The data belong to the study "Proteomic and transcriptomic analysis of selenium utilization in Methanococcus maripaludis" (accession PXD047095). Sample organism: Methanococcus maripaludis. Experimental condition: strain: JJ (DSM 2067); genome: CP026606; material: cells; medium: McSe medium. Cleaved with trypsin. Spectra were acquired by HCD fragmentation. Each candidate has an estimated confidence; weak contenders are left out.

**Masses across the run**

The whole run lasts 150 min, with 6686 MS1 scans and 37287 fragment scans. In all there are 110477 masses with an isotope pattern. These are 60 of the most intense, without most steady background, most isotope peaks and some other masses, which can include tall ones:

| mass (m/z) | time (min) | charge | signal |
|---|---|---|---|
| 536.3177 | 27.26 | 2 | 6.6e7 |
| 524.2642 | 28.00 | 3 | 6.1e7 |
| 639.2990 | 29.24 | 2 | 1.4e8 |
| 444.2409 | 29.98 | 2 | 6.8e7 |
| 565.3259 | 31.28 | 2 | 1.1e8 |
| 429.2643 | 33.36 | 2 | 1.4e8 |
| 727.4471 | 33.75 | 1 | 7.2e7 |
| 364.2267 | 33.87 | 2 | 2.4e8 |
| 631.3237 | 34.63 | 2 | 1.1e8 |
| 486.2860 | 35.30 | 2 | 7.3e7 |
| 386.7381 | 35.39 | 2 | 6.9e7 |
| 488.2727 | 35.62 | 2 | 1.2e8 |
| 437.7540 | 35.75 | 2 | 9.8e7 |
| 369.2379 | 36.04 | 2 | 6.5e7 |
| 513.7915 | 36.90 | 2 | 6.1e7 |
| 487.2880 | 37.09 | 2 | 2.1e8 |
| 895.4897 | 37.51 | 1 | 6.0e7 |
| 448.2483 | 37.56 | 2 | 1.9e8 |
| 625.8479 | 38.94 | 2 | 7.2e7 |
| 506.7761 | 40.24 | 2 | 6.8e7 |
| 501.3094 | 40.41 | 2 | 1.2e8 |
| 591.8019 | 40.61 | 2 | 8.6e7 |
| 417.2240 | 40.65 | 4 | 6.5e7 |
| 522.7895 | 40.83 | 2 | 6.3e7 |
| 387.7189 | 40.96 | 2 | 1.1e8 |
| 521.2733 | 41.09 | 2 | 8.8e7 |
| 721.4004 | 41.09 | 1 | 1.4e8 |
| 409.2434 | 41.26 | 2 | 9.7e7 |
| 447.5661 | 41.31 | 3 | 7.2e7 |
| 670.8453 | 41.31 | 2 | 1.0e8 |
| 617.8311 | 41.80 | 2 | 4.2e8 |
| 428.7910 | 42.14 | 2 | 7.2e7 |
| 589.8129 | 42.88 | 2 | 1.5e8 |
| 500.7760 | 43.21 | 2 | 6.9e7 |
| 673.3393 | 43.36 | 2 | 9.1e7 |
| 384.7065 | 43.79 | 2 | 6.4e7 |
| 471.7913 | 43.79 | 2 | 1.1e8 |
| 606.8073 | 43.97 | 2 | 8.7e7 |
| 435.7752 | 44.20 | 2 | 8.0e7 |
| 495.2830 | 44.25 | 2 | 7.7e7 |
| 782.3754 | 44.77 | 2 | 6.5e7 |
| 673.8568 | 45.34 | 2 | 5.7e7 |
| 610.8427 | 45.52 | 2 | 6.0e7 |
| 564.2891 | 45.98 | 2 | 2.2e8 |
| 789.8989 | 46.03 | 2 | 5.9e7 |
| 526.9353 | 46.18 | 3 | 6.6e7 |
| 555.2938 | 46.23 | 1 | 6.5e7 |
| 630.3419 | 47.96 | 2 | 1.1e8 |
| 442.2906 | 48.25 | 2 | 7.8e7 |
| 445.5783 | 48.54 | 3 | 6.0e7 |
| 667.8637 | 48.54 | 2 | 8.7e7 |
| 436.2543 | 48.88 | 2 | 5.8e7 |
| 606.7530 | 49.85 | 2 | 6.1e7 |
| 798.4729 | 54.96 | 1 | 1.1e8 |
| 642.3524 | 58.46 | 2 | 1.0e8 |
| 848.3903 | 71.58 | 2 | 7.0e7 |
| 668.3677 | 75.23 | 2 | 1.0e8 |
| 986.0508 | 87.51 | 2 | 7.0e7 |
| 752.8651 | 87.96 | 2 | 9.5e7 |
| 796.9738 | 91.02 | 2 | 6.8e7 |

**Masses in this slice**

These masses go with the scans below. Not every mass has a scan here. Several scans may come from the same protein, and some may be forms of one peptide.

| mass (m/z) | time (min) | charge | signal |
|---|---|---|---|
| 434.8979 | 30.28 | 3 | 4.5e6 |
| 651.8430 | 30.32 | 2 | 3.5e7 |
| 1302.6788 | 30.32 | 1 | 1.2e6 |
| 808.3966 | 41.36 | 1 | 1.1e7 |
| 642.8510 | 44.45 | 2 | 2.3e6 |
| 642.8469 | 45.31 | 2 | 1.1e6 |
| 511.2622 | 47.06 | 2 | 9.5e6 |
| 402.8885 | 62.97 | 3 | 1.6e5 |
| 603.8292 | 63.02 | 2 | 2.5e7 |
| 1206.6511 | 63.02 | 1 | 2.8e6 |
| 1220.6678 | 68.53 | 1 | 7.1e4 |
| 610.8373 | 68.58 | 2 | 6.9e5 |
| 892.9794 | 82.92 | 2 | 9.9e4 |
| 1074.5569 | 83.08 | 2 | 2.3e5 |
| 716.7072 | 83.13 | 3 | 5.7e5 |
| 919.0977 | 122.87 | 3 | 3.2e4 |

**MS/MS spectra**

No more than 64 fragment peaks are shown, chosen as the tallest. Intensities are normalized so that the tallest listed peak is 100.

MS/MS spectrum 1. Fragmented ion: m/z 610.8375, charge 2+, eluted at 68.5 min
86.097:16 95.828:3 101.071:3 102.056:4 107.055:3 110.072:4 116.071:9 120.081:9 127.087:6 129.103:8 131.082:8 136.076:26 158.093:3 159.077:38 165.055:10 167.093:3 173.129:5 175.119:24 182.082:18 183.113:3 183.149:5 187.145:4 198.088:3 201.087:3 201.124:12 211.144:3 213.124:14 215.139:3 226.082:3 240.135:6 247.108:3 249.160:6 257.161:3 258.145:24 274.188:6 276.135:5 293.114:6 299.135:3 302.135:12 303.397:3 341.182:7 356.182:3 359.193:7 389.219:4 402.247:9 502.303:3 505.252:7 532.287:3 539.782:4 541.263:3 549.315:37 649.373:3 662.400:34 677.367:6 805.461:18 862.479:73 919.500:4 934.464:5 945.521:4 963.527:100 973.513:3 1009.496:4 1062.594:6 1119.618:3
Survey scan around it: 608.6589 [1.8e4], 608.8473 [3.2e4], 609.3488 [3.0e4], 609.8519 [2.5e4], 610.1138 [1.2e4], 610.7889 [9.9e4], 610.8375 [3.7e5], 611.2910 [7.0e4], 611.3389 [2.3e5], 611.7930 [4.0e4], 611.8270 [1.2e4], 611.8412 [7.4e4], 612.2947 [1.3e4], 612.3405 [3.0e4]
Match: TGVTGE[Methyl]IFQVR [90%]
From: Small ribosomal subunit protein eS28 (rps28e, Q6LZI8)
Peak annotations:
963.527: y8
862.479: y7
159.077: b2
549.315: y4
662.400: y5
175.119: y1
258.145: b3
805.461: y6
86.097: imm L/I
302.135: internal TGE[Methyl]
201.124: internal VT
120.081: imm F
402.247: y3
131.082: a2
359.193: b4
341.182: b4-H2O
240.135: b3-H2O
274.188: y2
1062.594: y9
173.129: internal VT-CO
276.135: internal FQ
389.219: internal IFQ
945.521: y8-H2O
158.093: y1-NH3
201.087: internal GE[Methyl]
1119.618: y10
101.071: imm Q
532.287: y4-NH3
183.113: internal VT-H2O
257.161: y2-NH3
541.263: b6-H2O

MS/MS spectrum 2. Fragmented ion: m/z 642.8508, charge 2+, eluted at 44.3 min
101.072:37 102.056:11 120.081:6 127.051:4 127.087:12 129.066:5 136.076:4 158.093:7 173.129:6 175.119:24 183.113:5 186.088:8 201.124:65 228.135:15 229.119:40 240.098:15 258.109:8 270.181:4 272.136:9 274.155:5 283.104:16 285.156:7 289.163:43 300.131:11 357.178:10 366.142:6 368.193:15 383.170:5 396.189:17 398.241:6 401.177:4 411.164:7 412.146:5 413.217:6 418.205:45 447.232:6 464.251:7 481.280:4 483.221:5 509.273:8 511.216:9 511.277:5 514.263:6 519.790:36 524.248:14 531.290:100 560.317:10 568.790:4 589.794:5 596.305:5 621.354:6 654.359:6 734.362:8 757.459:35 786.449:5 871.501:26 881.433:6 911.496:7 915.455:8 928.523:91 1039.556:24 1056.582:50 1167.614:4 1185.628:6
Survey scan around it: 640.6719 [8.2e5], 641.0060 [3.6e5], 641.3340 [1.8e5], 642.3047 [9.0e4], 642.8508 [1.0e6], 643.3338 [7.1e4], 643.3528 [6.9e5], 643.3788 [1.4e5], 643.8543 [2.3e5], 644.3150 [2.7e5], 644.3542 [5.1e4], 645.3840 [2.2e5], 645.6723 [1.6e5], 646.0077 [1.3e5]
Match: VEQGNLIIENR [99%]
From: Ferredoxin (MMJJ_13750, A0A2L1CBR1)
Peak annotations:
531.290: y4
928.523: y8
201.124: a2
1056.582: y9
418.205: y3
289.163: y2
229.119: b2
101.072: imm Q
519.790: y9-H2O++
757.459: y6
871.501: y7
175.119: y1
1039.556: y9-NH3
396.189: b4-H2O
228.135: internal NL
240.098: internal EQ-H2O
102.056: imm E
300.131: internal QGN
357.178: b3
511.216: b5-NH3
272.136: y2-NH3
186.088: internal QG
258.109: internal EQ
911.496: y8-NH3
158.093: y1-NH3
285.156: internal GNL
514.263: y4-NH3
413.217: internal QGNL
398.241: internal GNLI
1185.628: y10
1167.614: y10-H2O
401.177: y3-NH3

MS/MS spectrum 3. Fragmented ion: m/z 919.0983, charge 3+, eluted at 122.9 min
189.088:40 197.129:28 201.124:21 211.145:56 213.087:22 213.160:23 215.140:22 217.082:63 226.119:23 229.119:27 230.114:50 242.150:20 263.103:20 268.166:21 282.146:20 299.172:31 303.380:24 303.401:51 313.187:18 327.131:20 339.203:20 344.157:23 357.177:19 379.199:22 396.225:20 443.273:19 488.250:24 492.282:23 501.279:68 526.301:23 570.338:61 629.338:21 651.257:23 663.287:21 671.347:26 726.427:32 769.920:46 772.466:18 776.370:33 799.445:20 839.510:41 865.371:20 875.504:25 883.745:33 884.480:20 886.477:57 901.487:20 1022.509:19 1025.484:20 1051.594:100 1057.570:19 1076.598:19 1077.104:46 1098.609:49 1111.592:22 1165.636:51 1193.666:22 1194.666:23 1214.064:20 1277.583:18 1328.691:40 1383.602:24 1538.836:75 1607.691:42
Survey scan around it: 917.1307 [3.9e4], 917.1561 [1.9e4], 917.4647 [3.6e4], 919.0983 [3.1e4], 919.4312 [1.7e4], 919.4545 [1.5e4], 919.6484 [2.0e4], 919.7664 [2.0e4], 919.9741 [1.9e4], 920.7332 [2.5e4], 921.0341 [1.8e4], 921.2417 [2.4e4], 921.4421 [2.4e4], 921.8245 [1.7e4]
Match: SELDQTYVIVSHDMDFVLNVC[Carbamidomethyl]DR [90%]
From: Glycine betaine/carnitine/choline transport ATP-binding protein OpuCA (opuCA, A0A2L1C9A1)
Peak annotations:
217.082: b2
1607.691: y13
189.088: a2
776.370: y6
1383.602: y11
663.287: y5
1022.509: y8

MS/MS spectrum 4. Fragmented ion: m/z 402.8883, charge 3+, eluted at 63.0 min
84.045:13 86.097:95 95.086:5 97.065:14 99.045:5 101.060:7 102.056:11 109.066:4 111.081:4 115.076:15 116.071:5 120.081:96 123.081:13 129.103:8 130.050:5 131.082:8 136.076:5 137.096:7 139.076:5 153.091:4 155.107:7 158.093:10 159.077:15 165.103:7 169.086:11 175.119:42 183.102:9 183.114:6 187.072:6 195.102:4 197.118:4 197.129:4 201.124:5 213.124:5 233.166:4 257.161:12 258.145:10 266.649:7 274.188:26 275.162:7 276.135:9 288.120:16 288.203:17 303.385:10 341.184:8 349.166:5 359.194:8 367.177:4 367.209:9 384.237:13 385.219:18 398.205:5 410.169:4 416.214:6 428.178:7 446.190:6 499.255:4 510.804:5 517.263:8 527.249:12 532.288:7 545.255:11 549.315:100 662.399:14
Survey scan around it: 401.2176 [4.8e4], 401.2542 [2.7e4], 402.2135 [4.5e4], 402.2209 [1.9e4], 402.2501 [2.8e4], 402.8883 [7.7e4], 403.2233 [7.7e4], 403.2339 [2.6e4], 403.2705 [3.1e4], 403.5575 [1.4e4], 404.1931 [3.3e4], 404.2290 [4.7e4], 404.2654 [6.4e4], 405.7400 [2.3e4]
Relative to scan 1, the neutral mass is about 14.02 Da lighter. The peaks in common include scan 1's b2, b3, b4, y1, y2, y4 and y5.
Match: TGVTGEIFQVR [99%]
From: Small ribosomal subunit protein eS28 (rps28e, Q6LZI8)
Peak annotations:
549.315: y4
120.081: imm F
86.097: imm L/I
175.119: y1
274.188: y2
385.219: y3-NH3
288.120: internal TGE
159.077: b2
662.399: y5
84.045: imm E-H2O
384.237: y3-H2O
527.249: b6-H2O
257.161: y2-NH3
102.056: imm E
545.255: b6
158.093: y1-NH3
258.145: b3
276.135: internal FQ
517.263: a6
131.082: a2
341.184: b4-H2O
359.194: b4
266.649: y4-NH3++
275.162: y4++
532.288: y4-NH3
183.114: internal VT-H2O
416.214: b5
187.072: internal GE
398.205: b5-H2O
201.124: internal VT

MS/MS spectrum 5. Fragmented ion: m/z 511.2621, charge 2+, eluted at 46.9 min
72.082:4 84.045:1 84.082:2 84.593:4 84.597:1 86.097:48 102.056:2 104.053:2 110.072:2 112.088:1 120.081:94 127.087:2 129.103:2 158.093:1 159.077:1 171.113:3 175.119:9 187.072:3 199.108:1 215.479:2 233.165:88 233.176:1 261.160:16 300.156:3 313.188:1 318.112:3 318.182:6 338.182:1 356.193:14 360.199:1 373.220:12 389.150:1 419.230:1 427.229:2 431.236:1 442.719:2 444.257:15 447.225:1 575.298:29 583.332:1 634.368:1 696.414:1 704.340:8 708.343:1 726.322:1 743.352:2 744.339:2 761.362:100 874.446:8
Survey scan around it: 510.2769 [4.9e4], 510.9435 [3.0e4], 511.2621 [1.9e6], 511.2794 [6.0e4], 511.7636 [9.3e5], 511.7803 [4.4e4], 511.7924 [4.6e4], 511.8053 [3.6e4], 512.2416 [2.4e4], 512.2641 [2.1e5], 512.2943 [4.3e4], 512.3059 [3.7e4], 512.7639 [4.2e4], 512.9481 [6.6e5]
Match: FLGEMAPTR [99%]
From: Small ribosomal subunit protein uS19 (rps19, Q6LX07)
Peak annotations:
761.362: y7
120.081: imm F
233.165: a2
86.097: imm L/I
575.298: y5
261.160: b2
444.257: y4
356.193: y3-NH3
373.220: y3
175.119: y1
874.446: y8
704.340: y6
318.182: b3
318.112: internal GEM
187.072: internal GE
171.113: internal LG
300.156: internal LGE
743.352: y7-H2O
104.053: imm M
427.229: y4-NH3
102.056: imm E
744.339: y7-NH3
419.230: a4
199.108: internal PT
389.150: internal GEMA
159.077: internal GE-CO
112.088: imm R-NH3
158.093: y1-NH3
447.225: b4
84.045: imm E-H2O

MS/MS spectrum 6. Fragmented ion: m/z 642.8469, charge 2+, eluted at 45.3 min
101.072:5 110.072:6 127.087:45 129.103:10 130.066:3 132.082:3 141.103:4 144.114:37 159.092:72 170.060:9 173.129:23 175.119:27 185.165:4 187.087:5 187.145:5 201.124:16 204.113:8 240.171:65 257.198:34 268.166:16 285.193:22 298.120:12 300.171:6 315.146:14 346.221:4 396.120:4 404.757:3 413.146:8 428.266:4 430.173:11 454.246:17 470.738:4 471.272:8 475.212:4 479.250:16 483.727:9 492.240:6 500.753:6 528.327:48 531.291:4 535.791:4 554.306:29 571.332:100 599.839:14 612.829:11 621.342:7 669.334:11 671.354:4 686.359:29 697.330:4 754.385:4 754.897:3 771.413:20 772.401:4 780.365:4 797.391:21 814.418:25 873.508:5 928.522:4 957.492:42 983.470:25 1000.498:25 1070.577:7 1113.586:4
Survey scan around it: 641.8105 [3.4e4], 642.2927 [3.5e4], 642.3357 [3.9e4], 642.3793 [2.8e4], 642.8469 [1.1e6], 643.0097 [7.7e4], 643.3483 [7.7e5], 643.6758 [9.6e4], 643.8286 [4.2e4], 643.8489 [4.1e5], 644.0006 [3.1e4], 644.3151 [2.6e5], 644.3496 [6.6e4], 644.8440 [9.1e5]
Same precursor as scan 2. Recurring here: scan 2's y1, y4 and y8.
Match: VEQGNLIIENR [80%]
From: Ferredoxin (MMJJ_13750, A0A2L1CBR1), if the peptide is right
Peak annotations:
175.119: y1
201.124: a2
101.072: imm Q
928.522: y8
531.291: y4

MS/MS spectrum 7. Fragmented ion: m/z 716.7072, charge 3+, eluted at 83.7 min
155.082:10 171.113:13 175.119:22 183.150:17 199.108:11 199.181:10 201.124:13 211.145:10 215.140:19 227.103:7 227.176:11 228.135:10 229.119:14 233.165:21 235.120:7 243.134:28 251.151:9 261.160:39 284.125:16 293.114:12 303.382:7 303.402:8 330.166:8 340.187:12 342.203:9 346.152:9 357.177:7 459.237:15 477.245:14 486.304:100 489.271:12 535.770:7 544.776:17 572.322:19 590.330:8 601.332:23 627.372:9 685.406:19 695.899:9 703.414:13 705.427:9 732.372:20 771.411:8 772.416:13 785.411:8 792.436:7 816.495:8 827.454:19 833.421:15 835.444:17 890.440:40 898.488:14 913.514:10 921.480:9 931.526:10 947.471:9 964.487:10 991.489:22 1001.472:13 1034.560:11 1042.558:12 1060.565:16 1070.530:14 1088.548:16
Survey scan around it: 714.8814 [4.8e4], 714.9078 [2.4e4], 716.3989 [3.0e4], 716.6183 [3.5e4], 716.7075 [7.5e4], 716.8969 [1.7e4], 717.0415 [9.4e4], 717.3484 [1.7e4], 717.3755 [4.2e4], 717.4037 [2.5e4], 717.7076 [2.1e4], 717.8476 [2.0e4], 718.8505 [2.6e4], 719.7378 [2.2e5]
Match: EPHLILLDEPTGTMDPITR [99%]
From: Glycine betaine/carnitine/choline transport ATP-binding protein OpuCA (opuCA, A0A2L1C9A1)
Peak annotations:
486.304: y4
890.440: y8
601.332: y5
175.119: y1
991.489: y9
732.372: y6
215.140: internal IT
572.322: b5-H2O
685.406: b6-H2O
544.776: y10++
183.150: internal PI-CO
1060.565: b9
1088.548: y10
833.421: y7
459.237: b4-H2O
477.245: b4
229.119: internal LD
1070.530: y10-H2O
201.124: internal LD-CO
703.414: b6
1042.558: b9-H2O
199.108: a2
227.176: internal LI
211.145: internal PI
199.181: internal LI-CO
913.514: b8-H2O
931.526: b8
346.152: b3-H2O
251.151: internal HL
342.203: internal LLD
590.330: b5
816.495: b7
227.103: b2
357.177: internal PTGT
535.770: y10-H2O++
235.120: internal PH

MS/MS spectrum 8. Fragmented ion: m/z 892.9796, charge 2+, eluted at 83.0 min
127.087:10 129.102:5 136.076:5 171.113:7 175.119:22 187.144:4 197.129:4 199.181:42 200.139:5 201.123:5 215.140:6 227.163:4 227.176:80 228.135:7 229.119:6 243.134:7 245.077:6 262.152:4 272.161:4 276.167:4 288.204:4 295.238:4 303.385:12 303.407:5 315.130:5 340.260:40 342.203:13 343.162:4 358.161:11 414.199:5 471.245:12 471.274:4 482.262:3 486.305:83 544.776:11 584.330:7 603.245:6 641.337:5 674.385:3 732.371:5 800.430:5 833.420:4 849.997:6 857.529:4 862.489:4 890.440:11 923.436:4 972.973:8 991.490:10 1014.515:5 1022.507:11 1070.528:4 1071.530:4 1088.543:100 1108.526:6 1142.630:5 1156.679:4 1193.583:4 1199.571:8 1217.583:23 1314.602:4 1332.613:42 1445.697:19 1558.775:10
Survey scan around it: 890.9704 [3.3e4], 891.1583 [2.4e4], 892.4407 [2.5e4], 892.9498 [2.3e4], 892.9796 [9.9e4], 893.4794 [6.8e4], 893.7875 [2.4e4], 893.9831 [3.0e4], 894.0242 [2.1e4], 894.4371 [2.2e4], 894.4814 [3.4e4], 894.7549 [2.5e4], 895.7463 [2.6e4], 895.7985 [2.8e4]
Relative to scan 7, this peptide measures about 363.16 Da lighter. Recurring here: that scan's y1, y4, y6, y7, y8, y9, y10 and y10++. Moved by the same mass: scan 7's b5 to 227.176 (b2 here), b6 to 340.260 (b3 here).
Match: LILLDEPTGTMDPITR [99%]
From: Glycine betaine/carnitine/choline transport ATP-binding protein OpuCA (opuCA, A0A2L1C9A1)
Peak annotations:
1088.543: y10
486.305: y4
227.176: b2
1332.613: y12
199.181: a2
340.260: b3
1217.583: y11
175.119: y1
1445.697: y13
342.203: internal LLD
471.245: internal LLDE
890.440: y8
544.776: y10++
358.161: internal LDE
991.490: y9
1558.775: y14
1199.571: y11-H2O
245.077: internal DE
603.245: internal PTGTMD
229.119: internal LD
215.140: internal IT
732.371: y6
201.123: internal LD-CO
833.420: y7
1071.530: y10-H2O isotope
276.167: y2
1314.602: y12-H2O
1070.528: y10-H2O
187.144: internal IT-CO
197.129: internal IT-H2O

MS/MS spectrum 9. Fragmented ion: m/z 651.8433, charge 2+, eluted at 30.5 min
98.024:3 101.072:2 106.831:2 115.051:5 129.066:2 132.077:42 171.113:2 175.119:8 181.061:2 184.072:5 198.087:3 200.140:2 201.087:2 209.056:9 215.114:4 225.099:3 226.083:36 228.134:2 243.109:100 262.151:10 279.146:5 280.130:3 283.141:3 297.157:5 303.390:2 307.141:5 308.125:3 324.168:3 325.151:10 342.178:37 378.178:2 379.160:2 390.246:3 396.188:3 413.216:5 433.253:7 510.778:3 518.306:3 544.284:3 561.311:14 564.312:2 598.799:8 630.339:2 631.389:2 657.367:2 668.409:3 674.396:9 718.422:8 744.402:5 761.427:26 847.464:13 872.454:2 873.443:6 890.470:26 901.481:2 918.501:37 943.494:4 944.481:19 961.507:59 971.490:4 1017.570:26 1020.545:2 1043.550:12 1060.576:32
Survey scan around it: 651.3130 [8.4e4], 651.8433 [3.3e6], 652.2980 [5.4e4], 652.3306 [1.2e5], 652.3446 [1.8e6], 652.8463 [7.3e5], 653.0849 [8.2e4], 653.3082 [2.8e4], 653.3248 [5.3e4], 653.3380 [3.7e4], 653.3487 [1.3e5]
Match: NQVAESIQK[Carbamyl]SR [90%]
From: Glycine betaine/carnitine/choline transport ATP-binding protein OpuCA (opuCA, A0A2L1C9A1)
Peak annotations:
243.109: b2
961.507: y8
342.178: b3
226.083: b2-NH3
1060.576: y9
761.427: y6
890.470: y7
944.481: y8-NH3
561.311: y4
1043.550: y9-NH3
325.151: b3-NH3
262.151: y2
674.396: y5
175.119: y1
433.253: y3
873.443: y7-NH3
744.402: y6-NH3
413.216: b4
215.114: a2
943.494: y8-H2O
225.099: b2-H2O
396.188: b4-NH3
324.168: b3-H2O
544.284: y4-NH3
200.140: internal QV-CO
171.113: internal VA
201.087: internal AE
228.134: internal QV
872.454: y7-H2O
101.072: imm Q
657.367: y5-NH3

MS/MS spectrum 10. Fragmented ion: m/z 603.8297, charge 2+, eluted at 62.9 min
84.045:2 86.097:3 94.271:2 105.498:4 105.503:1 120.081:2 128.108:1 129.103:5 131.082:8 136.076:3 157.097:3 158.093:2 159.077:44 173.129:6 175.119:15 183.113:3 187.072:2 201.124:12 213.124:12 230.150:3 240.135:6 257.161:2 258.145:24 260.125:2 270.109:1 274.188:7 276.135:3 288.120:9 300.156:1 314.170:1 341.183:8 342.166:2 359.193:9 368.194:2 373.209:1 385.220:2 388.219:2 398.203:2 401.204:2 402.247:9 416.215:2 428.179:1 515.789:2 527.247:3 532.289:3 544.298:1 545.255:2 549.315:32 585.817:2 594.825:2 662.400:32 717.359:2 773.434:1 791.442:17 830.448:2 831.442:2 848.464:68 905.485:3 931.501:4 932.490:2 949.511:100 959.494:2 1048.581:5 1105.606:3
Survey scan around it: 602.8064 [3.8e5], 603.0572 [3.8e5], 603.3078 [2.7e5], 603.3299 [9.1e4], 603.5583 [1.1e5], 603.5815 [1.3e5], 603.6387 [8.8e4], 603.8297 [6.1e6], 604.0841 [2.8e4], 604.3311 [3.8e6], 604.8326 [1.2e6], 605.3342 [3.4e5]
The same neutral mass as scan 4, at another charge and at about the same time. Shared peaks include that scan's b3, b4, b5, b6, y1, y2, y4 and y5.
Match: TGVTGEIFQVR [99%]
From: Small ribosomal subunit protein eS28 (rps28e, Q6LZI8)
Peak annotations:
949.511: y8
848.464: y7
159.077: b2
662.400: y5
549.315: y4
258.145: b3
791.442: y6
175.119: y1
201.124: internal VT
288.120: internal TGE
402.247: y3
359.193: b4
131.082: a2
341.183: b4-H2O
274.188: y2
240.135: b3-H2O
173.129: internal VT-CO
1048.581: y9
129.103: internal GV-CO
931.501: y8-H2O
86.097: imm L/I
532.289: y4-NH3
1105.606: y10
157.097: internal GV
230.150: a3
276.135: internal FQ
183.113: internal VT-H2O
527.247: b6-H2O
385.220: y3-NH3
932.490: y8-NH3
401.204: internal TGEI
416.215: b5
187.072: internal GE
398.203: b5-H2O
515.789: y9-H2O++
257.161: y2-NH3
120.081: imm F
84.045: imm E-H2O
831.442: y7-NH3
158.093: y1-NH3
594.825: precursor-H2O++
830.448: y7-H2O
545.255: b6
388.219: a5
300.156: internal GEI
544.298: y10-H2O++
773.434: y6-H2O
270.109: internal TGE-H2O

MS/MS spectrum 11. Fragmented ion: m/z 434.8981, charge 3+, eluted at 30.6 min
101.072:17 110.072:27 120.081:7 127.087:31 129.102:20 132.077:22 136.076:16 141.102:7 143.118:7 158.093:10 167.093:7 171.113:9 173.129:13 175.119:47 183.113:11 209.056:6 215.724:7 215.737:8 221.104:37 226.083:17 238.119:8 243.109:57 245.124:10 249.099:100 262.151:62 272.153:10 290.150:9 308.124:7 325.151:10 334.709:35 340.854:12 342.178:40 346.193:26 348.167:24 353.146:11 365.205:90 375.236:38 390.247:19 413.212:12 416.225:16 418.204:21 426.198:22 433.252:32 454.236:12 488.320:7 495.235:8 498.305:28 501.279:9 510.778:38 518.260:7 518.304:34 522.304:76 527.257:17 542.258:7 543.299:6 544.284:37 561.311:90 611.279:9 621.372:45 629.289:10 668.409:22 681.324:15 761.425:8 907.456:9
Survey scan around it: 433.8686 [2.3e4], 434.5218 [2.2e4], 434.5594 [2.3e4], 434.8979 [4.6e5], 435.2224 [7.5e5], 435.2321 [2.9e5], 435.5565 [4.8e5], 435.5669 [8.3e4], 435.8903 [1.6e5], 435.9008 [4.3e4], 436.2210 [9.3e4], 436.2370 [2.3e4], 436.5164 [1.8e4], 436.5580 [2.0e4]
Same neutral mass as scan 9, at another charge and at about the same time. Recurring here: scan 9's b2, b3, b4, y1, y2, y3, y4 and y6.
Match: NQVAESIQK[Carbamyl]SR [90%]
From: Glycine betaine/carnitine/choline transport ATP-binding protein OpuCA (opuCA, A0A2L1C9A1)
Peak annotations:
561.311: y4
262.151: y2
243.109: b2
175.119: y1
342.178: b3
544.284: y4-NH3
433.252: y3
226.083: b2-NH3
101.072: imm Q
416.225: y3-NH3
413.212: b4
629.289: b6
245.124: y2-NH3
158.093: y1-NH3
325.151: b3-NH3
272.153: y4-H2O++
611.279: b6-H2O
761.425: y6
542.258: b5
543.299: y4-H2O

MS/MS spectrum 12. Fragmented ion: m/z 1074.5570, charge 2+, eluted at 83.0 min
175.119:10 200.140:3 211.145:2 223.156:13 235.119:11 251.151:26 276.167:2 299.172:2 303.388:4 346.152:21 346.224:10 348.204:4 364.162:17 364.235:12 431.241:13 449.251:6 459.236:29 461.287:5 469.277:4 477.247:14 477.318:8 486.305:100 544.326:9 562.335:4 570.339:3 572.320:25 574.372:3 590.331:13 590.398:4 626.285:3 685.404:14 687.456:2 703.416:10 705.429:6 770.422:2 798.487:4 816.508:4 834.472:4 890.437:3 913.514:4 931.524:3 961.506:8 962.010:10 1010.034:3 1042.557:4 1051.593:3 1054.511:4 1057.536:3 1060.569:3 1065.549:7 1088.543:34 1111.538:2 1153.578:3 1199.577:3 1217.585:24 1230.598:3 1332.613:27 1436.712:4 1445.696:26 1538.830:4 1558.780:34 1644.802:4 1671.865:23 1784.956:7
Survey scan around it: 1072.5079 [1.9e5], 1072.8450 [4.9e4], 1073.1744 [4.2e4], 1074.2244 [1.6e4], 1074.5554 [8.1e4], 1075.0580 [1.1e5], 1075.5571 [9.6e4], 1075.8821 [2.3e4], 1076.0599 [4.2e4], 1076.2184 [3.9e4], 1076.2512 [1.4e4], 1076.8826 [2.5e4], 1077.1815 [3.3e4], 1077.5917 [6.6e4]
Same neutral mass as scan 7, in a different charge state. Shared peaks include that scan's b5, b6, b8, b9, y1, y4, y8 and y10.
Match: EPHLILLDEPTGTMDPITR [99%]
From: Glycine betaine/carnitine/choline transport ATP-binding protein OpuCA (opuCA, A0A2L1C9A1)
Peak annotations:
486.305: y4
1088.543: y10
1558.780: y14
459.236: b4-H2O
1332.613: y12
1445.696: y13
251.151: internal HL
572.320: b5-H2O
1217.585: y11
1671.865: y15
346.152: b3-H2O
364.162: b3
685.404: b6-H2O
477.247: b4
223.156: internal HL-CO
590.331: b5
364.235: internal HLI
235.119: internal PH
962.010: y17++ isotope
175.119: y1
703.416: b6
477.318: internal HLIL
961.506: y17++
1065.549: precursor-H2O++
1784.956: y16
449.251: a4
461.287: internal PHLI
1042.557: b9-H2O
1644.802: b15-H2O
798.487: b7-H2O
348.204: internal PHL
913.514: b8-H2O
562.335: a5
469.277: y4-NH3
1199.577: y11-H2O
931.524: b8
574.372: internal PHLIL
890.437: y8
1060.569: b9
1010.034: y18++
276.167: y2
687.456: internal PHLILL
211.145: internal PI

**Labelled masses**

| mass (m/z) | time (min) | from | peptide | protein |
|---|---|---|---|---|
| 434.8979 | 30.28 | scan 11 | NQVAESIQK[Carbamyl]SR | opuCA |
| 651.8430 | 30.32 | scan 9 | NQVAESIQK[Carbamyl]SR | opuCA |
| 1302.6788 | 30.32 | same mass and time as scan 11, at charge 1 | NQVAESIQK[Carbamyl]SR | opuCA |
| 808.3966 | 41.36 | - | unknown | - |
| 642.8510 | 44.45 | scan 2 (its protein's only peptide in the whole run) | VEQGNLIIENR | Ferredoxin (A0A2L1CBR1) (rests on one peptide) |
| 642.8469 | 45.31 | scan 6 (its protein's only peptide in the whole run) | VEQGNLIIENR (uncertain) | Ferredoxin (A0A2L1CBR1), if the peptide is right (rests on one peptide) |
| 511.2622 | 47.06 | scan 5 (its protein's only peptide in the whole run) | FLGEMAPTR | rps19 (rests on one peptide) |
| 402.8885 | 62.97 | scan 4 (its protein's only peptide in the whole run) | TGVTGEIFQVR | rps28e (rests on one peptide) |
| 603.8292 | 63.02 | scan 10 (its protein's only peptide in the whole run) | TGVTGEIFQVR | rps28e (rests on one peptide) |
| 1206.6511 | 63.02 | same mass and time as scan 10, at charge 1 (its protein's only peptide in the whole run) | TGVTGEIFQVR | rps28e (rests on one peptide) |
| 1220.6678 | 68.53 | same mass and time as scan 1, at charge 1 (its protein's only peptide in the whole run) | TGVTGE[Methyl]IFQVR | rps28e (rests on one peptide) |
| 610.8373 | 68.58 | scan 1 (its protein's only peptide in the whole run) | TGVTGE[Methyl]IFQVR | rps28e (rests on one peptide) |
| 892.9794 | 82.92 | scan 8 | LILLDEPTGTMDPITR | opuCA |
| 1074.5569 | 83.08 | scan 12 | EPHLILLDEPTGTMDPITR | opuCA |
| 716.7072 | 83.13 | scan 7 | EPHLILLDEPTGTMDPITR | opuCA |
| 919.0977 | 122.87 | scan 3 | SELDQTYVIVSHDMDFVLNVC[Carbamidomethyl]DR | opuCA |

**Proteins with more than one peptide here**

- Scans 3, 7, 8, 9, 11 and 12: 4 peptides of Glycine betaine/carnitine/choline transport ATP-binding protein OpuCA (opuCA, A0A2L1C9A1). These scans cover residues 446-498 of its 531 residues.